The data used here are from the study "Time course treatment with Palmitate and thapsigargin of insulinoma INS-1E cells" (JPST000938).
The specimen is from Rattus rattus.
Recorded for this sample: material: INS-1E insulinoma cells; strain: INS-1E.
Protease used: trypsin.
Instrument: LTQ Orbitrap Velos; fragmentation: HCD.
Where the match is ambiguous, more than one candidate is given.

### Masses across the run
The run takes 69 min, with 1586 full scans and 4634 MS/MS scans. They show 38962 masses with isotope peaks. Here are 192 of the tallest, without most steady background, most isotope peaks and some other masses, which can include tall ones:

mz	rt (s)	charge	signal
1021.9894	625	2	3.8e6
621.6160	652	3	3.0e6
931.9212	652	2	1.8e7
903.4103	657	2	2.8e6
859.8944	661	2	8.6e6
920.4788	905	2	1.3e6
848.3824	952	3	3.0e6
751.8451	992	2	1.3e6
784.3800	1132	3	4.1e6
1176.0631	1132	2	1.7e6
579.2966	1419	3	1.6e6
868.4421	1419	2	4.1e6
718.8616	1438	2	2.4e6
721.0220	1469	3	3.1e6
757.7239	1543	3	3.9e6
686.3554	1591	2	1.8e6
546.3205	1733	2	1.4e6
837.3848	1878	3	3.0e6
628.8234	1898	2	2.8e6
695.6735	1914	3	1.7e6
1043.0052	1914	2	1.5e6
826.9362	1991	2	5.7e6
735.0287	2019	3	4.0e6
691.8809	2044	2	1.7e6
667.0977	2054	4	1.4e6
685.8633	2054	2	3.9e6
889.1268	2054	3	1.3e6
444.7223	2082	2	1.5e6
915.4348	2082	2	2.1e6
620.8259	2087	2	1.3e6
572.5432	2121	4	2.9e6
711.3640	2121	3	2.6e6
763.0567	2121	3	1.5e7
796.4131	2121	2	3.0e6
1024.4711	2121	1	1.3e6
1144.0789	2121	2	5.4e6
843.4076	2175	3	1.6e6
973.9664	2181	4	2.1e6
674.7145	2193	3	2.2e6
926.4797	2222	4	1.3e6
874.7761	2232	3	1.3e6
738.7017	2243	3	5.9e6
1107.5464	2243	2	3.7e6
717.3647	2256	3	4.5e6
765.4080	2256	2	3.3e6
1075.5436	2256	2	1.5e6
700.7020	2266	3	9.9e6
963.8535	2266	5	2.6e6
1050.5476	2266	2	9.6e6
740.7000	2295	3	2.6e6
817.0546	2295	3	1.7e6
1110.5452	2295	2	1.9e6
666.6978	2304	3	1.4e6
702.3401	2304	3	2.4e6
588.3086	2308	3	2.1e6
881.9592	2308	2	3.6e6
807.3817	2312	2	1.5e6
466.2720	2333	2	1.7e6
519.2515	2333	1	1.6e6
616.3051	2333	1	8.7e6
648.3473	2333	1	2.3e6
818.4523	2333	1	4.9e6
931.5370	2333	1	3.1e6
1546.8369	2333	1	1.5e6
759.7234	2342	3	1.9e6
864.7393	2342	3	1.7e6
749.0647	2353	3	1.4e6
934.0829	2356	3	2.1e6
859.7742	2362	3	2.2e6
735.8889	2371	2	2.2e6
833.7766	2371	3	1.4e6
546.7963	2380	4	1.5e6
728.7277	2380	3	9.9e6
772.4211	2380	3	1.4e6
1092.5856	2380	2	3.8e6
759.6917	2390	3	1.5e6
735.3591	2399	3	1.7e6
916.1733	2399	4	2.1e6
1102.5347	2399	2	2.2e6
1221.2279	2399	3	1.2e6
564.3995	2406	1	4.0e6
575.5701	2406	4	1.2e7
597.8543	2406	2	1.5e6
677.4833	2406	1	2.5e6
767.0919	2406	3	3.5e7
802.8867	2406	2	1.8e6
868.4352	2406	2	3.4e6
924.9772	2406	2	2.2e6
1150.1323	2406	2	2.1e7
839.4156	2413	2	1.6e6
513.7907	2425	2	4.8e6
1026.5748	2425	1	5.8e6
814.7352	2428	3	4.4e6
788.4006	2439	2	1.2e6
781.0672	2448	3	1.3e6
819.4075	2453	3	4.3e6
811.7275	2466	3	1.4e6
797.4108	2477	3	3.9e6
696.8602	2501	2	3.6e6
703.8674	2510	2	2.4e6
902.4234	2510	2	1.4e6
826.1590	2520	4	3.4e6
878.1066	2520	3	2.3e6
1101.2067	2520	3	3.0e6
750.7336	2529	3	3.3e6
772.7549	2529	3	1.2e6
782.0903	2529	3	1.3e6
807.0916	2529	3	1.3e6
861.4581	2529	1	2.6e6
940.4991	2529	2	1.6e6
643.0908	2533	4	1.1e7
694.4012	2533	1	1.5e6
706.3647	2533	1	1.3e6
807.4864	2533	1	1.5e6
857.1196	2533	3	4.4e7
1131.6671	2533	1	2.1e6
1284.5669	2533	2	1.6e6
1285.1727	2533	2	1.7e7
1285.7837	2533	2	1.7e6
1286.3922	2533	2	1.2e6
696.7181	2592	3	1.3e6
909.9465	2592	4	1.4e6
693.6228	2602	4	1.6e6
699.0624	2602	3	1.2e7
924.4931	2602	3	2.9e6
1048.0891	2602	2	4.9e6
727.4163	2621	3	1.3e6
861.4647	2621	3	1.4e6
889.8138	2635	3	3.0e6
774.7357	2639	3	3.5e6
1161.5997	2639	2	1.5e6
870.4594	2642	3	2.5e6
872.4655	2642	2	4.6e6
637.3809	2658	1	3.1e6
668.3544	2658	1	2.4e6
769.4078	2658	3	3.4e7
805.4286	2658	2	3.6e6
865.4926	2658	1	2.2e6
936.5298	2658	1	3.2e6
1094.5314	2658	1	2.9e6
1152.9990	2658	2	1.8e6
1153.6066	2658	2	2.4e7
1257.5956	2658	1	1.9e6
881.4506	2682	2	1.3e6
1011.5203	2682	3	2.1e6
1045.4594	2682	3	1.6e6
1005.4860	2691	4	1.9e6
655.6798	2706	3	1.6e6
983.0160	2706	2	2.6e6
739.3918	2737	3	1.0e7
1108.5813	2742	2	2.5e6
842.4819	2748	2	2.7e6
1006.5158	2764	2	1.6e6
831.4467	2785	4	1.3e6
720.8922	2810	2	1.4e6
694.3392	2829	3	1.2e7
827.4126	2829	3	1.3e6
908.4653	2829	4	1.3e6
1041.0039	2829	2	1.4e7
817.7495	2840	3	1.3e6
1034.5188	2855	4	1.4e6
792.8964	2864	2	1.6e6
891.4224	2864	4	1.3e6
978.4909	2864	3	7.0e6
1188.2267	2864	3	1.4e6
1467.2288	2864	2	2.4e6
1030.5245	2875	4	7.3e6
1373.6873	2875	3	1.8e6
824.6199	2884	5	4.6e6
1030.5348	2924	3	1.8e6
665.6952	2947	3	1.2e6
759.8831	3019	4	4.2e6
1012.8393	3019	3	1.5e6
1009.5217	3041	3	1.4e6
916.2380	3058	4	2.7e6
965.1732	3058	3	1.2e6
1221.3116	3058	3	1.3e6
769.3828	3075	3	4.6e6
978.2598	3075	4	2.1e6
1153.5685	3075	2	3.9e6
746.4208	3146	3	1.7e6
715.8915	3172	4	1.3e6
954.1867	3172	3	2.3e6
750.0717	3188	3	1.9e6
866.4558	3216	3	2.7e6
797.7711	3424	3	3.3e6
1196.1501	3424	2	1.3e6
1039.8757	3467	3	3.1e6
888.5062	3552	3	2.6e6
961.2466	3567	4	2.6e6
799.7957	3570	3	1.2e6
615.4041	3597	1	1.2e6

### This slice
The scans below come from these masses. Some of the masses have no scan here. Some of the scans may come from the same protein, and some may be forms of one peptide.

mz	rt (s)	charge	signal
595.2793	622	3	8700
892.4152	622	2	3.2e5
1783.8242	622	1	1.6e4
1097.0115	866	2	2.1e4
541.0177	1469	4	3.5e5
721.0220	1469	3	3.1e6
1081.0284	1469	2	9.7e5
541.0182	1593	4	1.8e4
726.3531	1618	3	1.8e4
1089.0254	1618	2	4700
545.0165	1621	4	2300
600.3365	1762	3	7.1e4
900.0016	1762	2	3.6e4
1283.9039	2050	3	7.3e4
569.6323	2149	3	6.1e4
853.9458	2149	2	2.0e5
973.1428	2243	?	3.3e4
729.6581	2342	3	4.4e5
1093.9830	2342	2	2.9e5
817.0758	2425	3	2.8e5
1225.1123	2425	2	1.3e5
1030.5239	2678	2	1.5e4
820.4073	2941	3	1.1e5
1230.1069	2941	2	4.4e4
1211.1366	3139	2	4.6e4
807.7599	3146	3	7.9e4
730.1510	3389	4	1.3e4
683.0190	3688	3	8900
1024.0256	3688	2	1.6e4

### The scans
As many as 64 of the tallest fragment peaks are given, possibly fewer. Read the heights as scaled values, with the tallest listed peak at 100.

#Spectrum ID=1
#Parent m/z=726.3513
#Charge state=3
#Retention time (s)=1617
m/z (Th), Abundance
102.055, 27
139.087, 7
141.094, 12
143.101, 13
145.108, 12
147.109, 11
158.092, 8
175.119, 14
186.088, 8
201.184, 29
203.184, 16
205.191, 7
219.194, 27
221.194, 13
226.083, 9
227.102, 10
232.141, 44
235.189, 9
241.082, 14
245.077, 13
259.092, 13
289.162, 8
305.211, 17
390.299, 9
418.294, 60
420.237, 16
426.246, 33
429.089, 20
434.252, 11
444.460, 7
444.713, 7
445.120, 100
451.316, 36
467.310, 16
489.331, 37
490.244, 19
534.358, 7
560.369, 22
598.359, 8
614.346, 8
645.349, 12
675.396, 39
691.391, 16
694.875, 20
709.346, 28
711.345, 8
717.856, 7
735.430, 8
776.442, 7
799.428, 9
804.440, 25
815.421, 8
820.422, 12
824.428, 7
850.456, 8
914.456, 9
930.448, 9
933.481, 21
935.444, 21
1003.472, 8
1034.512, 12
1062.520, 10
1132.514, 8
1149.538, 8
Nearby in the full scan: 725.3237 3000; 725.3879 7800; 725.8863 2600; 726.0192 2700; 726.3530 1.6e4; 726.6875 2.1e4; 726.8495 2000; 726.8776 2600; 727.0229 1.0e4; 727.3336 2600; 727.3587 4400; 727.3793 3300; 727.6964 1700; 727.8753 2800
Sequences that fit:
* (itraq8)-LAADEEENADSNM(diox)K(itraq8) (90%)
From: Transferrin receptor protein 1 (Tfrc, Q99376, Rattus norvegicus)
Marked peaks:
  451.316 y1+
  614.346 y2+
  815.421 y4+
  930.448 y5+
  418.294 b1+
  489.331 b2+
  560.369 b3+
  675.396 b4+
  804.440 b5+
  933.481 b6+
  1062.520 b7+
  390.299 a1+
  776.442 a5+
  102.055 immonium E
  305.211 cleaved tag

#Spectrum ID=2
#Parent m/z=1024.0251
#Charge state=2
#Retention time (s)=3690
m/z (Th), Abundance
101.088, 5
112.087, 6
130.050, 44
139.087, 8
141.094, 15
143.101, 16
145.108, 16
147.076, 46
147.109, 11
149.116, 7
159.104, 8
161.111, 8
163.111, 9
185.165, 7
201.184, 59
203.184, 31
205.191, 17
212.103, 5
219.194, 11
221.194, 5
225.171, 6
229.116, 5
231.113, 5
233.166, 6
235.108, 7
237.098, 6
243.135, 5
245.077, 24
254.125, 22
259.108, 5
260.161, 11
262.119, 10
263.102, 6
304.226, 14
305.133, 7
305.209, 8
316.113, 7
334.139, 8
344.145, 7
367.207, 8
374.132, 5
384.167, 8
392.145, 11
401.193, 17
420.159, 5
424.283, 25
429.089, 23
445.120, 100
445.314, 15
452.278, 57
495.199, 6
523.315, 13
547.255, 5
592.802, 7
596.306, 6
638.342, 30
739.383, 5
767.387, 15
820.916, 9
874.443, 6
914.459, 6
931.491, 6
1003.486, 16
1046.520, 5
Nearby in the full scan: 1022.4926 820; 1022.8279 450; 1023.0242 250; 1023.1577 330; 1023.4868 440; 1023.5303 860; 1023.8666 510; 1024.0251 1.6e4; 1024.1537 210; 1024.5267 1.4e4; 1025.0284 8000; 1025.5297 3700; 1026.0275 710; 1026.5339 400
Sequences that fit:
* (itraq8)-FADEFNRLVEDFLQ (99%)
From: Biphenyl hydrolase-like (Serine hydrolase) (Bphl, Q3B8N9, Rattus norvegicus)
Marked peaks:
  147.076 y1+
  260.161 y2+
  452.278 b1+
  523.315 b2+
  638.342 b3+
  767.387 b4+
  914.459 b5+
  592.802 b7++
  820.916 b11++
  130.050 y1-NH3+
  243.135 y2-NH3+
  424.283 a1+
  739.383 a4+
  316.113 internal ADE
  344.145 internal VED
  374.132 internal DEF-H2O
  392.145 internal DEF
  547.255 internal EFNR
  112.087 immonium R-NH3
  305.209 cleaved tag

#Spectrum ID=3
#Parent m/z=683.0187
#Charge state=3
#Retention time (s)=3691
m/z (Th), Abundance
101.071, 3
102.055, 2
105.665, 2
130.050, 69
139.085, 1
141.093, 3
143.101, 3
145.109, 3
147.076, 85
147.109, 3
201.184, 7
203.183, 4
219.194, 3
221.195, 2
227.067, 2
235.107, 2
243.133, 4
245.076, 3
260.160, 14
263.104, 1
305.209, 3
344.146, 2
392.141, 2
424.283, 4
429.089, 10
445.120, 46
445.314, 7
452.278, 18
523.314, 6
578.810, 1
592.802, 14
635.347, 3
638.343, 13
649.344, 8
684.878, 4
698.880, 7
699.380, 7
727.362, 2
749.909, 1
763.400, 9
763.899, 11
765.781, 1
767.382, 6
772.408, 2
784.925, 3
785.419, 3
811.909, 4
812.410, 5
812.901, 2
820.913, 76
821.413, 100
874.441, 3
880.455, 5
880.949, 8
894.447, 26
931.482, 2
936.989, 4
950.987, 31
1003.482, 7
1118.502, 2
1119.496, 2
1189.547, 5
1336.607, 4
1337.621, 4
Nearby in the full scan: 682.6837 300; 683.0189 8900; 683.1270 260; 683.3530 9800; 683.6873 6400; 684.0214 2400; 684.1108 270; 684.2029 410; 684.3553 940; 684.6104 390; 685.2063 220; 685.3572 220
Same neutral mass as scan 2, in a different charge state and at about the same time. The peaks in common include scan 2's b1+, b2+, b3+, b4+, b7++, b11++, y1+ and y2+.
Sequences that fit:
* (itraq8)-FADEFNRLVEDFLQ (99%)
From: Biphenyl hydrolase-like (Serine hydrolase) (Bphl, Q3B8N9, Rattus norvegicus)
Marked peaks:
  147.076 y1+
  260.160 y2+
  452.278 b1+
  523.314 b2+
  638.343 b3+
  767.382 b4+
  592.802 b7++
  649.344 b8++
  698.880 b9++
  763.400 b10++
  820.913 b11++
  894.447 b12++
  950.987 b13++
  130.050 y1-NH3+
  243.133 y2-NH3+
  811.909 b11-H2O++
  424.283 a1+
  227.067 internal DE-H2O
  235.107 internal DF-CO
  245.076 internal DE
  263.104 internal DF
  344.146 internal VED
  392.141 internal DEF
  101.071 immonium Q
  102.055 immonium E
  305.209 cleaved tag
  699.380 b9++ M+1
  763.899 b10++ M+1
  812.410 b11-H2O++ M+1
  812.901 b11-H2O++ M+2
  821.413 b11++ M+1

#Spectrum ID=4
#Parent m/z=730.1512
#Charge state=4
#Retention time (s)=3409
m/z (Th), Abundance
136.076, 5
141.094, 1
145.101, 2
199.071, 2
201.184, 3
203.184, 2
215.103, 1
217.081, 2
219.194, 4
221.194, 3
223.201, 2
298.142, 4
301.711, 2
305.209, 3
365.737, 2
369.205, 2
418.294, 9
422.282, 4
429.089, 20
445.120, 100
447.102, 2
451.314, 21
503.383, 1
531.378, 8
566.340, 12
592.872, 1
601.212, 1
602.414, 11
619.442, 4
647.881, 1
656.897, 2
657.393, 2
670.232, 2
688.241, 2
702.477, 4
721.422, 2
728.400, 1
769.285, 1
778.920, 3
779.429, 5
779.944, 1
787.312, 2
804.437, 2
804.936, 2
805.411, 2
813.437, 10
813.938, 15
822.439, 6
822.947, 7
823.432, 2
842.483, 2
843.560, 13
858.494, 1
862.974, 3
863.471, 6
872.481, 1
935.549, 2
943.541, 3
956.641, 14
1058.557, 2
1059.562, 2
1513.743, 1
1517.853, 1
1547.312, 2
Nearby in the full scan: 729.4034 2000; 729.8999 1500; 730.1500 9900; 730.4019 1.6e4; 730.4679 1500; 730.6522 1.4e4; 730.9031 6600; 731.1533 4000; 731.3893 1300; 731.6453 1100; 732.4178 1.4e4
Sequences that fit:
* (itraq8)-LLAQLLGTSEEDSVVDTIYDK(itraq8) (99%)
From: MYG1 exonuclease (Myg1, Q641W2, Rattus norvegicus)
Marked peaks:
  451.314 y1+
  566.340 y2+
  842.483 y4+
  943.541 y5+
  1058.557 y6+
  418.294 b1+
  531.378 b2+
  602.414 b3+
  843.560 b5+
  956.641 b6+
  503.383 a2+
  136.076 immonium Y
  305.209 cleaved tag
  1059.562 y6+ M+1

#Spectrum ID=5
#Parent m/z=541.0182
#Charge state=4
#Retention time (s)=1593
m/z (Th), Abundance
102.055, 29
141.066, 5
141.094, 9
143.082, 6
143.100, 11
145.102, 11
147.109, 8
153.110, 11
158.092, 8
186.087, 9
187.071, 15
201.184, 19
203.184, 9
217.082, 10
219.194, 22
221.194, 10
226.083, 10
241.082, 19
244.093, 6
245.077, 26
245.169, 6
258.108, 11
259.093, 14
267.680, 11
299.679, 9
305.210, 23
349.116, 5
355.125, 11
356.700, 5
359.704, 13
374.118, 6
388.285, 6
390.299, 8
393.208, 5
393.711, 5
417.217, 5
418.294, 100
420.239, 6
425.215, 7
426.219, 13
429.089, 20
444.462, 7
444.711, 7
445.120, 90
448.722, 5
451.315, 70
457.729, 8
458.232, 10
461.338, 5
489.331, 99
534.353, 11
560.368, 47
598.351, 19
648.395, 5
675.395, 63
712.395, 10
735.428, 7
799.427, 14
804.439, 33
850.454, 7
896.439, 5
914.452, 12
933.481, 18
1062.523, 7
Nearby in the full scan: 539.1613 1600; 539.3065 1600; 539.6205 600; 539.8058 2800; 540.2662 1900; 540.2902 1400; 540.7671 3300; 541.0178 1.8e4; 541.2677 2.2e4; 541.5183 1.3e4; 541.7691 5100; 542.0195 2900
Relative to scan 1, the neutral mass is about 15.99 Da lighter. Recurring here: that scan's b1+, b2+, b3+, b4+, b5+, b6+, b7+ and y1+. Shifted by that mass: that scan's y2+ to 598.351, y4+ to 799.427, y5+ to 914.452.
Sequences that fit:
* (itraq8)-LAADEEENADSNM(ox)K(itraq8) (99%)
From: Transferrin receptor protein 1 (Tfrc, Q99376, Rattus norvegicus)
Marked peaks:
  451.315 y1+
  598.351 y2+
  299.679 y2++
  712.395 y3+
  356.700 y3++
  799.427 y4+
  914.452 y5+
  457.729 y5++
  418.294 b1+
  489.331 b2+
  560.368 b3+
  675.395 b4+
  804.439 b5+
  933.481 b6+
  1062.523 b7+
  534.353 y2-CH4SO+
  267.680 y2-CH4SO++
  648.395 y3-CH4SO+
  735.428 y4-CH4SO+
  850.454 y5-CH4SO+
  896.439 y5-H2O+
  448.722 y5-H2O++
  390.299 a1+
  461.338 a2+
  143.082 internal AA
  158.092 internal NA-CO
  186.087 internal NA
  187.071 internal AD
  217.082 internal DE-CO
  226.083 internal EN-H2O
  241.082 internal EE-H2O
  244.093 internal EN
  245.077 internal DE
  258.108 internal AAD
  259.093 internal EE
  349.116 internal SNM(ox)
  374.118 internal DEE
  102.055 immonium E
  305.210 cleaved tag

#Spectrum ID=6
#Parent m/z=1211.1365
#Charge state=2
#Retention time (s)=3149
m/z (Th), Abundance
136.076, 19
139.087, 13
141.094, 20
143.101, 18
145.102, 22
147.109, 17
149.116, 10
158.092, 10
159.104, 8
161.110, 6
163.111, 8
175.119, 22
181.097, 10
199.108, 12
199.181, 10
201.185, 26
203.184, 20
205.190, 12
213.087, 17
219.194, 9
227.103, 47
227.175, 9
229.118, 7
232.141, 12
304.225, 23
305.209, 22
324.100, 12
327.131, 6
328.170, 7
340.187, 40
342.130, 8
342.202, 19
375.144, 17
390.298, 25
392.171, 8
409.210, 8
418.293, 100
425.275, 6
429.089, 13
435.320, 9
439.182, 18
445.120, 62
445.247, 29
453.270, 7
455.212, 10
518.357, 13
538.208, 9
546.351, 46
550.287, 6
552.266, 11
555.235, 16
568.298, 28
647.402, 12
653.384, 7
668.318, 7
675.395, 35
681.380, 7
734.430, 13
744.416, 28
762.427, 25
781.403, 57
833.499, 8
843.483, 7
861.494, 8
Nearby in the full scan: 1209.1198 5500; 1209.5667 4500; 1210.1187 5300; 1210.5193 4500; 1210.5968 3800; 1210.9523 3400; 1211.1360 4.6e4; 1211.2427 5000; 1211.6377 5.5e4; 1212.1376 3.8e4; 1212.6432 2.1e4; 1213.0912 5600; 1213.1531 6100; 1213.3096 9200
Sequences that fit:
* (itraq8)-LQESVPDPELIDLIYC(cam)GR (99%)
From: Ubiquitin-like 7 (Ubl7, A0A8I5ZWS3, Rattus norvegicus)
Marked peaks:
  175.119 y1+
  232.141 y2+
  392.171 y3+
  555.235 y4+
  668.318 y5+
  781.403 y6+
  418.293 b1+
  546.351 b2+
  675.395 b3+
  762.427 b4+
  861.494 b5+
  158.092 y1-NH3+
  375.144 y3-NH3+
  538.208 y4-NH3+
  744.416 b4-H2O+
  843.483 b5-H2O+
  390.298 a1+
  518.357 a2+
  647.402 a3+
  734.430 a4+
  833.499 a5+
  199.108 internal PE-CO
  199.181 internal LI-CO
  213.087 internal PD
  227.103 internal PE
  227.175 internal LI
  229.118 internal ID
  324.100 internal YC(cam)
  340.187 internal PEL
  342.130 internal DPE
  342.202 internal LID
  409.210 internal VPDP
  439.182 internal PDPE
  453.270 internal PELI
  455.212 internal DPEL
  552.266 internal PDPEL
  568.298 internal PELID
  681.380 internal PELIDL
  136.076 immonium Y
  305.209 cleaved tag

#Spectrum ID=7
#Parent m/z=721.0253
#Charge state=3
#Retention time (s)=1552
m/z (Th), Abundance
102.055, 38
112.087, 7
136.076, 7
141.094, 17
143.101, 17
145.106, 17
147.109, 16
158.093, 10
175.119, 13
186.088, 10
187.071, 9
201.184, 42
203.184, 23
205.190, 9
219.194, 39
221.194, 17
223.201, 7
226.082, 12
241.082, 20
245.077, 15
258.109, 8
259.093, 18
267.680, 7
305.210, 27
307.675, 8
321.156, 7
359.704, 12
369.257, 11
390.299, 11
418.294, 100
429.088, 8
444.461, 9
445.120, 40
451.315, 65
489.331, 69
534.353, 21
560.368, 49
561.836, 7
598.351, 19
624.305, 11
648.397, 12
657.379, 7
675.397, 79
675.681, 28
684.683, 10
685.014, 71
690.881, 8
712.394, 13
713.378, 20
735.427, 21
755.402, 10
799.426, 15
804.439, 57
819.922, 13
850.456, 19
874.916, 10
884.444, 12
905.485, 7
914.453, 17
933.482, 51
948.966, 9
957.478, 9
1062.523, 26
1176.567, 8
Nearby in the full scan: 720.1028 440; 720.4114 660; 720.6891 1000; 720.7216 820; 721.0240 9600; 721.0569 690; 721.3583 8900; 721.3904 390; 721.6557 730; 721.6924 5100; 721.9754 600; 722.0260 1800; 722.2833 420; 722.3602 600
The same neutral mass as scan 5, in a different charge state. Recurring here: scan 5's b5+, b6+, b7+, y1+, y2+, y3+, y4+ and y5+.
Sequences that fit:
* (itraq8)-LAADEEENADSNM(ox)K(itraq8) (99%)
From: Transferrin receptor protein 1 (Tfrc, Q99376, Rattus norvegicus)
Marked peaks:
  451.315 y1+
  598.351 y2+
  712.394 y3+
  799.426 y4+
  914.453 y5+
  418.294 b1+
  489.331 b2+
  560.368 b3+
  675.397 b4+
  804.439 b5+
  933.482 b6+
  1062.523 b7+
  1176.567 b8+
  534.353 y2-CH4SO+
  648.397 y3-CH4SO+
  735.427 y4-CH4SO+
  850.456 y5-CH4SO+
  657.379 b4-H2O+
  390.299 a1+
  905.485 a6+
  158.093 internal NA-CO
  186.088 internal NA
  187.071 internal AD
  241.082 internal EE-H2O
  245.077 internal DE
  258.109 internal AAD
  259.093 internal EE
  102.055 immonium E
  305.210 cleaved tag

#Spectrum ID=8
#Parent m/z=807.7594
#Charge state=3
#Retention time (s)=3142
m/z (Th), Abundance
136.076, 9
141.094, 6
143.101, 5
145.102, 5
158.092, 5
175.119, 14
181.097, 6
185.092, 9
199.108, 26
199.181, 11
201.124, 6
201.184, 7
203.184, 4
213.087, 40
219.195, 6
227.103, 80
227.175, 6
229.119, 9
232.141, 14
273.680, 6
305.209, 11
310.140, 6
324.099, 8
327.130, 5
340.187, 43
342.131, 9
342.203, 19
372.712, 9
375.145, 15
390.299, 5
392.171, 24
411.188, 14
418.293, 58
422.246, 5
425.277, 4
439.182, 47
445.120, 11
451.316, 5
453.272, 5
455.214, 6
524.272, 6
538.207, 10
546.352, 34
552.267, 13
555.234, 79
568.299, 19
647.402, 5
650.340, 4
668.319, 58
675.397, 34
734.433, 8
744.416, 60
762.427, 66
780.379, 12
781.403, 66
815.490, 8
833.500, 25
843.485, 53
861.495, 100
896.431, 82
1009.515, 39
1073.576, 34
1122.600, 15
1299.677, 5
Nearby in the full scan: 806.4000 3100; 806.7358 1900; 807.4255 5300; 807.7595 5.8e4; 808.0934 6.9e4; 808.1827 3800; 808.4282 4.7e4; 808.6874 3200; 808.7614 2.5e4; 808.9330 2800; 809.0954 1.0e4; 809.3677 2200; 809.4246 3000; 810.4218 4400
Same neutral mass as scan 6, at another charge and at about the same time. The peaks in common include that scan's b4+, b5+, y1+, y2+, y3+, y4+, y5+ and y6+.
Sequences that fit:
* (itraq8)-LQESVPDPELIDLIYC(cam)GR (99%)
From: Ubiquitin-like 7 (Ubl7, A0A8I5ZWS3, Rattus norvegicus)
Marked peaks:
  175.119 y1+
  232.141 y2+
  392.171 y3+
  555.234 y4+
  668.319 y5+
  781.403 y6+
  896.431 y7+
  1009.515 y8+
  1122.600 y9+
  418.293 b1+
  546.352 b2+
  675.397 b3+
  762.427 b4+
  861.495 b5+
  1073.576 b7+
  1299.677 b9+
  158.092 y1-NH3+
  375.145 y3-NH3+
  538.207 y4-NH3+
  744.416 b4-H2O+
  843.485 b5-H2O+
  390.299 a1+
  647.402 a3+
  734.433 a4+
  833.500 a5+
  185.092 internal PD-CO
  199.108 internal PE-CO
  199.181 internal LI-CO
  201.124 internal ID-CO
  213.087 internal PD
  227.103 internal PE
  227.175 internal LI
  229.119 internal ID
  310.140 internal PDP
  324.099 internal YC(cam)
  340.187 internal PEL
  342.131 internal DPE
  342.203 internal LID
  439.182 internal PDPE
  453.272 internal PELI
  455.214 internal DPEL
  552.267 internal PDPEL
  568.299 internal PELID
  136.076 immonium Y
  305.209 cleaved tag

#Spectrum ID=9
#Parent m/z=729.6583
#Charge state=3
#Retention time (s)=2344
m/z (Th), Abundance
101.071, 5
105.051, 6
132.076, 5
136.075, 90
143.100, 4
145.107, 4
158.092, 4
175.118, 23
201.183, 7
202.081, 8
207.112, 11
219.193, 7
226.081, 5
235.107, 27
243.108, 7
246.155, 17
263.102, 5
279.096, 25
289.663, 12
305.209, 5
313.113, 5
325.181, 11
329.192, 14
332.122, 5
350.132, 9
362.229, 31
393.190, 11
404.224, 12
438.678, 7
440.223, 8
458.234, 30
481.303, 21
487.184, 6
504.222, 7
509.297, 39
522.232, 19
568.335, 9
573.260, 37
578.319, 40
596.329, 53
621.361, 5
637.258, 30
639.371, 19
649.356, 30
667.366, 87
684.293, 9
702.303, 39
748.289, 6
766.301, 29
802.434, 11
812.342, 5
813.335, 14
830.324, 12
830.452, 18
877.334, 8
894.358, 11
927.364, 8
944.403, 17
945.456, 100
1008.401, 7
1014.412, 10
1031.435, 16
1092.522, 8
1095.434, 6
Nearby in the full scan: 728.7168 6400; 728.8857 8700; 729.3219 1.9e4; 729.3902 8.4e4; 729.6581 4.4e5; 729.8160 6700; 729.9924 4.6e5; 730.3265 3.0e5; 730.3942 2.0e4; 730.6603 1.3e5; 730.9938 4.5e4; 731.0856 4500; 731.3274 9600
Sequences that fit:
* (itraq8)-GFSAYDFSNQEDEM(ox)AR (99%)
From: Cathepsin O (Ctso, A0A8I6APT4, Rattus norvegicus)
Marked peaks:
  175.118 y1+
  246.155 y2+
  393.190 y3+
  522.232 y4+
  637.258 y5+
  766.301 y6+
  894.358 y7+
  1008.401 y8+
  1095.434 y9+
  362.229 b1+
  509.297 b2+
  596.329 b3+
  667.366 b4+
  945.456 b6+
  1092.522 b7+
  158.092 y1-NH3+
  329.192 y3-CH4SO+
  458.234 y4-CH4SO+
  504.222 y4-H2O+
  573.260 y5-CH4SO+
  702.303 y6-CH4SO+
  748.289 y6-H2O+
  877.334 y7-NH3+
  438.678 y7-H2O++
  944.403 y8-CH4SO+
  1031.435 y9-CH4SO+
  578.319 b3-H2O+
  649.356 b4-H2O+
  481.303 a2+
  568.335 a3+
  639.371 a4+
  202.081 internal SN
  207.112 internal FS-CO
  235.107 internal FS
  243.108 internal NQ
  263.102 internal DF
  279.096 internal YD
  350.132 internal AYD
  487.184 internal NQED
  101.071 immonium Q
  136.075 immonium Y
  305.209 cleaved tag

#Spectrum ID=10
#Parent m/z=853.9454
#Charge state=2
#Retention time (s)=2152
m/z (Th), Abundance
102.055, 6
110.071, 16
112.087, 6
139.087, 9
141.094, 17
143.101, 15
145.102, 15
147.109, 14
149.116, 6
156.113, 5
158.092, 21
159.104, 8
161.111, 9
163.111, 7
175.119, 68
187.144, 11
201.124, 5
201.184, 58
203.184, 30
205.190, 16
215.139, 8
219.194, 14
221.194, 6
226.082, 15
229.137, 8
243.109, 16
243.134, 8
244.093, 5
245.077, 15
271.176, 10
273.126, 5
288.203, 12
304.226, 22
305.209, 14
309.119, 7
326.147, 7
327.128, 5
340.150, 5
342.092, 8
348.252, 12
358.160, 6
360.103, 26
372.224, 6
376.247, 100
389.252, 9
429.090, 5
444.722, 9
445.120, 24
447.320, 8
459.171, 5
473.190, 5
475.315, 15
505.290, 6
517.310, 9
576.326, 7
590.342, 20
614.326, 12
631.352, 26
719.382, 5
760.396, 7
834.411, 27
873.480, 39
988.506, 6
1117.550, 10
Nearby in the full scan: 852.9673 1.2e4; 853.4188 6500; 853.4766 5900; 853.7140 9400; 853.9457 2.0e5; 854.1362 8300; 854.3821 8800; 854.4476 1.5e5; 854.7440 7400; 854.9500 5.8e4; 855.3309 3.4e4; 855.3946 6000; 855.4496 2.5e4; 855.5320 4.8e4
Sequences that fit:
* (itraq8)-AVDEDLENQTLR (99%)
From: Kinesin-associated protein 3 (Kifap3, A0A0G2K0P1, Rattus norvegicus)
Marked peaks:
  175.119 y1+
  288.203 y2+
  389.252 y3+
  517.310 y4+
  631.352 y5+
  760.396 y6+
  873.480 y7+
  988.506 y8+
  1117.550 y9+
  376.247 b1+
  475.315 b2+
  590.342 b3+
  719.382 b4+
  834.411 b5+
  158.092 y1-NH3+
  271.176 y2-NH3+
  372.224 y3-NH3+
  614.326 y5-NH3+
  348.252 a1+
  447.320 a2+
  187.144 internal TL-CO
  215.139 internal TL
  226.082 internal EN-H2O
  243.109 internal NQ
  243.134 internal LE
  244.093 internal EN
  245.077 internal DE
  340.150 internal EDL-H2O
  342.092 internal DED-H2O
  358.160 internal EDL
  360.103 internal DED
  459.171 internal VDED
  473.190 internal DEDL
  102.055 immonium E
  112.087 immonium R-NH3
  305.209 cleaved tag

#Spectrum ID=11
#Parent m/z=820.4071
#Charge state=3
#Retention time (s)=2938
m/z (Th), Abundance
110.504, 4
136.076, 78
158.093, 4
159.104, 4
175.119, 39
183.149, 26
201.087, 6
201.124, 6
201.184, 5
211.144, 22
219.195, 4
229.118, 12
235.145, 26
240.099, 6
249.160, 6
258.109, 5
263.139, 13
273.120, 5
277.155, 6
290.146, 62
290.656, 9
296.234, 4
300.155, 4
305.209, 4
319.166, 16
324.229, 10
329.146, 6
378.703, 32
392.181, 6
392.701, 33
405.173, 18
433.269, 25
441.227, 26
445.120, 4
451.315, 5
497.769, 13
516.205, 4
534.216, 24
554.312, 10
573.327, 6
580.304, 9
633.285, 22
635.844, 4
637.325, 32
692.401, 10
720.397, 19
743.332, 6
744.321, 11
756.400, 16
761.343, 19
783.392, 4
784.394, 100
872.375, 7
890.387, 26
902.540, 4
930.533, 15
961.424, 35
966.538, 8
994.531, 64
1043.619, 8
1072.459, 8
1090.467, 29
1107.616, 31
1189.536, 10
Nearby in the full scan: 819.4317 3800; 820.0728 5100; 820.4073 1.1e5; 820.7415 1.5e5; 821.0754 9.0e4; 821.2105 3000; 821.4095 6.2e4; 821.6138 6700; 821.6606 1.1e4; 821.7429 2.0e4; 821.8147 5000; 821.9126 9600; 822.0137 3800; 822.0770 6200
Sequences that fit:
* (itraq8)-QM(ox)GFPLIYVEAEQVEDDR (99%)
From: Aminopeptidase (Npepps, F1M9V7, Rattus norvegicus)
Marked peaks:
  175.119 y1+
  290.146 y2+
  405.173 y3+
  534.216 y4+
  633.285 y5+
  761.343 y6+
  890.387 y7+
  961.424 y8+
  1090.467 y9+
  1189.536 y10+
  433.269 b1+
  580.304 b2+
  637.325 b3+
  784.394 b4+
  994.531 b6+
  1107.616 b7+
  158.093 y1-NH3+
  273.120 y2-NH3+
  516.205 y4-H2O+
  743.332 y6-H2O+
  744.321 y6-NH3+
  872.375 y7-H2O+
  1072.459 y9-H2O+
  573.327 b3-CH4SO+
  720.397 b4-CH4SO+
  930.533 b6-CH4SO+
  1043.619 b7-CH4SO+
  756.400 a4+
  966.538 a6+
  183.149 internal PL-CO
  201.087 internal EA
  201.124 internal VE-CO
  211.144 internal PL
  229.118 internal VE
  235.145 internal YV-CO
  240.099 internal EQ-H2O
  249.160 internal IY-CO
  258.109 internal EQ
  263.139 internal YV
  277.155 internal IY
  300.155 internal VEA
  324.229 internal PLI
  329.146 internal AEQ
  392.181 internal YVE
  136.076 immonium Y
  305.209 cleaved tag

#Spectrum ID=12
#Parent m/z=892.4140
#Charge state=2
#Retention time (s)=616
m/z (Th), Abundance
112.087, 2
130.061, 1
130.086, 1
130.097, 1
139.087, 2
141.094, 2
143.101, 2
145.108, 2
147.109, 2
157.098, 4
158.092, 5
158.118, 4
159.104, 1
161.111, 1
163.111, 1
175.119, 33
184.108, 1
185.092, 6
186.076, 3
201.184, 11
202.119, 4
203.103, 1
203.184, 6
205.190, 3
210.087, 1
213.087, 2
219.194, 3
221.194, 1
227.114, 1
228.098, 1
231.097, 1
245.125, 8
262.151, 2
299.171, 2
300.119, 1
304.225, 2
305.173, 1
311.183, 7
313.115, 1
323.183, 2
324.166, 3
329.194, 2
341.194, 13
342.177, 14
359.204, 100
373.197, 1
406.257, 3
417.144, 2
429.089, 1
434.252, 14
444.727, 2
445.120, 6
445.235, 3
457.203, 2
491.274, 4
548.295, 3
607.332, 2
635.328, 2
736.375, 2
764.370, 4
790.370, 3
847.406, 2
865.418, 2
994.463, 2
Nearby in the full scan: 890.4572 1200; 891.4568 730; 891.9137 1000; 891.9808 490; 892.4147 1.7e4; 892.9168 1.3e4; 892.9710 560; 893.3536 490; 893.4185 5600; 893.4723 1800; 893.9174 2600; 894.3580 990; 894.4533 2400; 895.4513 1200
Sequences that fit:
* (itraq8)-EGGSETEASSADPSR (99%)
From: Ribosomal RNA processing 1 (Rrp1, Q5M9F3, Rattus norvegicus)
Marked peaks:
  175.119 y1+
  262.151 y2+
  359.204 y3+
  790.370 y8+
  434.252 b1+
  491.274 b2+
  548.295 b3+
  635.328 b4+
  764.370 b5+
  865.418 b6+
  994.463 b7+
  158.092 y1-NH3+
  245.125 y2-NH3+
  341.194 y3-H2O+
  342.177 y3-NH3+
  457.203 y4-NH3+
  847.406 b6-H2O+
  406.257 a1+
  607.332 a4+
  736.375 a5+
  157.098 internal PS-CO
  185.092 internal PS
  203.103 internal ET-CO
  213.087 internal DP
  231.097 internal ET
  300.119 internal DPS
  112.087 immonium R-NH3

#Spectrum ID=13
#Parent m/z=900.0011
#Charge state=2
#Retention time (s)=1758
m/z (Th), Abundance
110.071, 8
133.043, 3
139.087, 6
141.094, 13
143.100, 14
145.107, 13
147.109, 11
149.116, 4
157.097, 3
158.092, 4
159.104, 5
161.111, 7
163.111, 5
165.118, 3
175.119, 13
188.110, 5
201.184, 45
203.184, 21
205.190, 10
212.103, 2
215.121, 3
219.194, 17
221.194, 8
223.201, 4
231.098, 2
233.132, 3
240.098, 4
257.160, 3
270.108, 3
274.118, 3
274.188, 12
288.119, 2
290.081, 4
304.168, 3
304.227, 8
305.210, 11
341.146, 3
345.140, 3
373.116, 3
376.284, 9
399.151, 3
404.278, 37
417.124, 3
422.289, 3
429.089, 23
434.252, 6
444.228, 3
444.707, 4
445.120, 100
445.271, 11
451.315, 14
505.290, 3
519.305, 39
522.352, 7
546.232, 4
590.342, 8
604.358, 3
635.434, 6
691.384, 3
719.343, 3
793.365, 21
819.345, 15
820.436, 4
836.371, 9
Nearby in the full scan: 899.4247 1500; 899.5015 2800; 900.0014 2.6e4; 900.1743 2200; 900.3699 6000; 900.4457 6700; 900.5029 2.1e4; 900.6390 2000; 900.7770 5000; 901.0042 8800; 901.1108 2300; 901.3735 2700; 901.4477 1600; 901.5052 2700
Sequences that fit:
* (itraq8)-VDATEQTDLAK(itraq8) (99%)
From: Protein disulfide-isomerase A4 (Pdia4, P38659, Rattus norvegicus)
Marked peaks:
  451.315 y1+
  522.352 y2+
  635.434 y3+
  404.278 b1+
  519.305 b2+
  590.342 b3+
  691.384 b4+
  820.436 b5+
  376.284 a1+
  270.108 internal DAT-H2O
  288.119 internal DAT
  345.140 internal QTD
  305.210 cleaved tag

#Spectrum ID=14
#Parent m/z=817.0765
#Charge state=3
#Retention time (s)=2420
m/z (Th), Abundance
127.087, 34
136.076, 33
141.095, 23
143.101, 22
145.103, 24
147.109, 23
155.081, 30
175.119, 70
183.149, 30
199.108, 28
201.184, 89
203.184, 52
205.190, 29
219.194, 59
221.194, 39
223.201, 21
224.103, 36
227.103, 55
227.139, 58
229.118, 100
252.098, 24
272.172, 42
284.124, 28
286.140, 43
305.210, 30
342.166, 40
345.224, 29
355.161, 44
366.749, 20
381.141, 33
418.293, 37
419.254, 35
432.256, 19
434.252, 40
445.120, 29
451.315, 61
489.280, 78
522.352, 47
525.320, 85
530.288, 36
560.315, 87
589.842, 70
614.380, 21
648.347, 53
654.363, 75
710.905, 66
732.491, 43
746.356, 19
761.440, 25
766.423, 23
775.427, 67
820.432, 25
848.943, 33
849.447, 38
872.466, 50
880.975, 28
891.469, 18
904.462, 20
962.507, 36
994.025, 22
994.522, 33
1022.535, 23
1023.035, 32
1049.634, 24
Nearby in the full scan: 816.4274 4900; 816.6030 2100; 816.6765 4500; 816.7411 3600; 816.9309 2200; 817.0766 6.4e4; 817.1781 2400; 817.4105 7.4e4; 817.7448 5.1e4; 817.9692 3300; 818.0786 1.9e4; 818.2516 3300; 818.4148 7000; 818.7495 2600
Sequences that fit:
* (ac)-ALDGPEQM(ox)ELEEGK(itraq8)AGSGLR (99%)
From: 26S proteasome regulatory subunit 8 (Psmc5, P62198, Rattus norvegicus)
Marked peaks:
  175.119 y1+
  345.224 y3+
  432.256 y4+
  489.280 y5+
  560.315 y6+
  1049.634 y8+
  525.320 y8++
  589.842 y9++
  654.363 y10++
  710.905 y11++
  775.427 y12++
  848.943 y13++
  227.139 b2+
  342.166 b3+
  766.423 y12-H2O++
  904.462 y14-NH3++
  284.124 internal GPE
  286.140 internal LDG
  355.161 internal PEQ
  305.210 cleaved tag
  849.447 y13++ M+1

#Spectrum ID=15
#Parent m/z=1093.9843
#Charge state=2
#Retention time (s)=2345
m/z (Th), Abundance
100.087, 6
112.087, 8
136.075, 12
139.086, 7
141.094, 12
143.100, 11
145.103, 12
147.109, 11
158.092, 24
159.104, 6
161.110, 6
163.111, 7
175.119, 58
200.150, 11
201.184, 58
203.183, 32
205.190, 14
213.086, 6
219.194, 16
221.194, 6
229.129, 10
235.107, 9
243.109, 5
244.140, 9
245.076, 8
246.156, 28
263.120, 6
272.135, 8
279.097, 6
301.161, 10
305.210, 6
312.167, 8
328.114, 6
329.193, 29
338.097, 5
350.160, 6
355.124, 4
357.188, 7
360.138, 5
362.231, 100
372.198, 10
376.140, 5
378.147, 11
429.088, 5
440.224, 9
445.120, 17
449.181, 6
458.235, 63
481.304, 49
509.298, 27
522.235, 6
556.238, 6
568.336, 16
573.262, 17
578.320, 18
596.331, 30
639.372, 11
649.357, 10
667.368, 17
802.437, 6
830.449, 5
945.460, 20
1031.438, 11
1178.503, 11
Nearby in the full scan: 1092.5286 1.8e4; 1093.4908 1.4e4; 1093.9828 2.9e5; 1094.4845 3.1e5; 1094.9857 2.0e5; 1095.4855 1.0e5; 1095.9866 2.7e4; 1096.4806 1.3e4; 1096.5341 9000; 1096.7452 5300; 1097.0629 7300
Same neutral mass as scan 9, in a different charge state and at about the same time. The peaks in common include that scan's b1+, b2+, b3+, b4+, b6+, y1+, y2+ and y4+.
Sequences that fit:
* (itraq8)-GFSAYDFSNQEDEM(ox)AR (99%)
From: Cathepsin O (Ctso, A0A8I6APT4, Rattus norvegicus)
Marked peaks:
  175.119 y1+
  246.156 y2+
  522.235 y4+
  362.231 b1+
  509.298 b2+
  596.331 b3+
  667.368 b4+
  830.449 b5+
  945.460 b6+
  158.092 y1-NH3+
  229.129 y2-NH3+
  329.193 y3-CH4SO+
  458.235 y4-CH4SO+
  573.262 y5-CH4SO+
  1031.438 y9-CH4SO+
  1178.503 y10-CH4SO+
  578.320 b3-H2O+
  649.357 b4-H2O+
  481.304 a2+
  568.336 a3+
  639.372 a4+
  802.437 a5+
  235.107 internal FS
  243.109 internal NQ
  245.076 internal ED
  279.097 internal YD
  112.087 immonium R-NH3
  136.075 immonium Y
  305.210 cleaved tag

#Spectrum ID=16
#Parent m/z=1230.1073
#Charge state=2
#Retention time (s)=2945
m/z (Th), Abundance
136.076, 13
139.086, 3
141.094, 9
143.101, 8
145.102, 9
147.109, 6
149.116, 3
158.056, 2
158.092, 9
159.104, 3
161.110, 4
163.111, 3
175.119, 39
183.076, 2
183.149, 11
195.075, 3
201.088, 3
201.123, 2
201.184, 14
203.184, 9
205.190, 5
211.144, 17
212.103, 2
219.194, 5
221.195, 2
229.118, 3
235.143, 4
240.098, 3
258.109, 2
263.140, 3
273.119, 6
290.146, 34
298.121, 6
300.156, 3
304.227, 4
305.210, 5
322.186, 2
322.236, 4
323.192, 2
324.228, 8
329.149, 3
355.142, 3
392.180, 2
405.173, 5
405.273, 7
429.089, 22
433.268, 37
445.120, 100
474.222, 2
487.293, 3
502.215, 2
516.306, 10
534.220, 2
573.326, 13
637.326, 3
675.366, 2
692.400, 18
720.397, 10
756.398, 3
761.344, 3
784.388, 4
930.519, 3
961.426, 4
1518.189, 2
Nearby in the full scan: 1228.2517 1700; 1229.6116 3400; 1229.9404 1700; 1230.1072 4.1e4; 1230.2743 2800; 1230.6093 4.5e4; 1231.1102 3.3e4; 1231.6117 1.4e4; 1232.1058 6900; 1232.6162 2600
The same neutral mass as scan 11, in a different charge state and at about the same time. Shared peaks include that scan's b3+, b4+, y1+, y2+, y3+, y4+, y6+ and y8+.
Sequences that fit:
* (itraq8)-QM(ox)GFPLIYVEAEQVEDDR (99%)
From: Aminopeptidase (Npepps, F1M9V7, Rattus norvegicus)
Marked peaks:
  175.119 y1+
  290.146 y2+
  405.173 y3+
  534.220 y4+
  761.344 y6+
  961.426 y8+
  433.268 b1+
  637.326 b3+
  784.388 b4+
  158.092 y1-NH3+
  273.119 y2-NH3+
  516.306 b2-CH4SO+
  573.326 b3-CH4SO+
  720.397 b4-CH4SO+
  405.273 a1+
  756.398 a4+
  300.156 internal VEA
  324.228 internal PLI
  329.149 internal AEQ
  392.180 internal YVE
  487.293 internal PLIY
  136.076 immonium Y
  305.210 cleaved tag

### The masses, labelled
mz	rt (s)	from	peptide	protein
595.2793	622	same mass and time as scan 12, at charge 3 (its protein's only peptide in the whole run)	(itraq8)-EGGSETEASSADPSR	Rrp1 (rests on one peptide)
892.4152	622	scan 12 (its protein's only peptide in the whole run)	(itraq8)-EGGSETEASSADPSR	Rrp1 (rests on one peptide)
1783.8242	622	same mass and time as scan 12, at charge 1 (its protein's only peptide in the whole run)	(itraq8)-EGGSETEASSADPSR	Rrp1 (rests on one peptide)
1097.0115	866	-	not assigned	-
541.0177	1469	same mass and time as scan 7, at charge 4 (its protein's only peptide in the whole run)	(itraq8)-LAADEEENADSNM(ox)K(itraq8)	Tfrc (rests on one peptide)
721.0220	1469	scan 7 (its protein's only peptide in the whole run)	(itraq8)-LAADEEENADSNM(ox)K(itraq8)	Tfrc (rests on one peptide)
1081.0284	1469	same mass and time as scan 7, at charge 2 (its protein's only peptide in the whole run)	(itraq8)-LAADEEENADSNM(ox)K(itraq8)	Tfrc (rests on one peptide)
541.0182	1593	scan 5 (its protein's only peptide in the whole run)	(itraq8)-LAADEEENADSNM(ox)K(itraq8)	Tfrc (rests on one peptide)
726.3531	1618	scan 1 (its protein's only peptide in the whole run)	(itraq8)-LAADEEENADSNM(diox)K(itraq8)	Tfrc (rests on one peptide)
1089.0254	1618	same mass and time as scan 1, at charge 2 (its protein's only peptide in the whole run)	(itraq8)-LAADEEENADSNM(diox)K(itraq8)	Tfrc (rests on one peptide)
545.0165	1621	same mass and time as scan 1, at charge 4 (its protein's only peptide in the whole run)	(itraq8)-LAADEEENADSNM(diox)K(itraq8)	Tfrc (rests on one peptide)
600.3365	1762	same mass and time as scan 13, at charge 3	(itraq8)-VDATEQTDLAK(itraq8)	Pdia4
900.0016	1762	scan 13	(itraq8)-VDATEQTDLAK(itraq8)	Pdia4
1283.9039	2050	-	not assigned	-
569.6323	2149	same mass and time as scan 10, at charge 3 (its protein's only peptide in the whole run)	(itraq8)-AVDEDLENQTLR	Kifap3 (rests on one peptide)
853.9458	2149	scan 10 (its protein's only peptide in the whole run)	(itraq8)-AVDEDLENQTLR	Kifap3 (rests on one peptide)
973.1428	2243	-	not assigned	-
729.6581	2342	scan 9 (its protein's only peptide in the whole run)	(itraq8)-GFSAYDFSNQEDEM(ox)AR	Ctso (rests on one peptide)
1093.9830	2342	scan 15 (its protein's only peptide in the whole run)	(itraq8)-GFSAYDFSNQEDEM(ox)AR	Ctso (rests on one peptide)
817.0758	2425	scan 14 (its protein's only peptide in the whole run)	(ac)-ALDGPEQM(ox)ELEEGK(itraq8)AGSGLR	Psmc5 (rests on one peptide)
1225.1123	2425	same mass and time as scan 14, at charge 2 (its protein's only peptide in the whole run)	(ac)-ALDGPEQM(ox)ELEEGK(itraq8)AGSGLR	Psmc5 (rests on one peptide)
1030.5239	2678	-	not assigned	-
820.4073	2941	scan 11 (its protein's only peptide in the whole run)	(itraq8)-QM(ox)GFPLIYVEAEQVEDDR	Npepps (rests on one peptide)
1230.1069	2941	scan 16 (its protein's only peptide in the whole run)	(itraq8)-QM(ox)GFPLIYVEAEQVEDDR	Npepps (rests on one peptide)
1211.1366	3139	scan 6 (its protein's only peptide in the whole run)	(itraq8)-LQESVPDPELIDLIYC(cam)GR	Ubl7 (rests on one peptide)
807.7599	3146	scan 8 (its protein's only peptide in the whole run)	(itraq8)-LQESVPDPELIDLIYC(cam)GR	Ubl7 (rests on one peptide)
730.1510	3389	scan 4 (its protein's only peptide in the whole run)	(itraq8)-LLAQLLGTSEEDSVVDTIYDK(itraq8)	Myg1 (rests on one peptide)
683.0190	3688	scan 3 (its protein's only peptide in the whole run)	(itraq8)-FADEFNRLVEDFLQ	Bphl (rests on one peptide)
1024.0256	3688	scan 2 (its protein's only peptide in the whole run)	(itraq8)-FADEFNRLVEDFLQ	Bphl (rests on one peptide)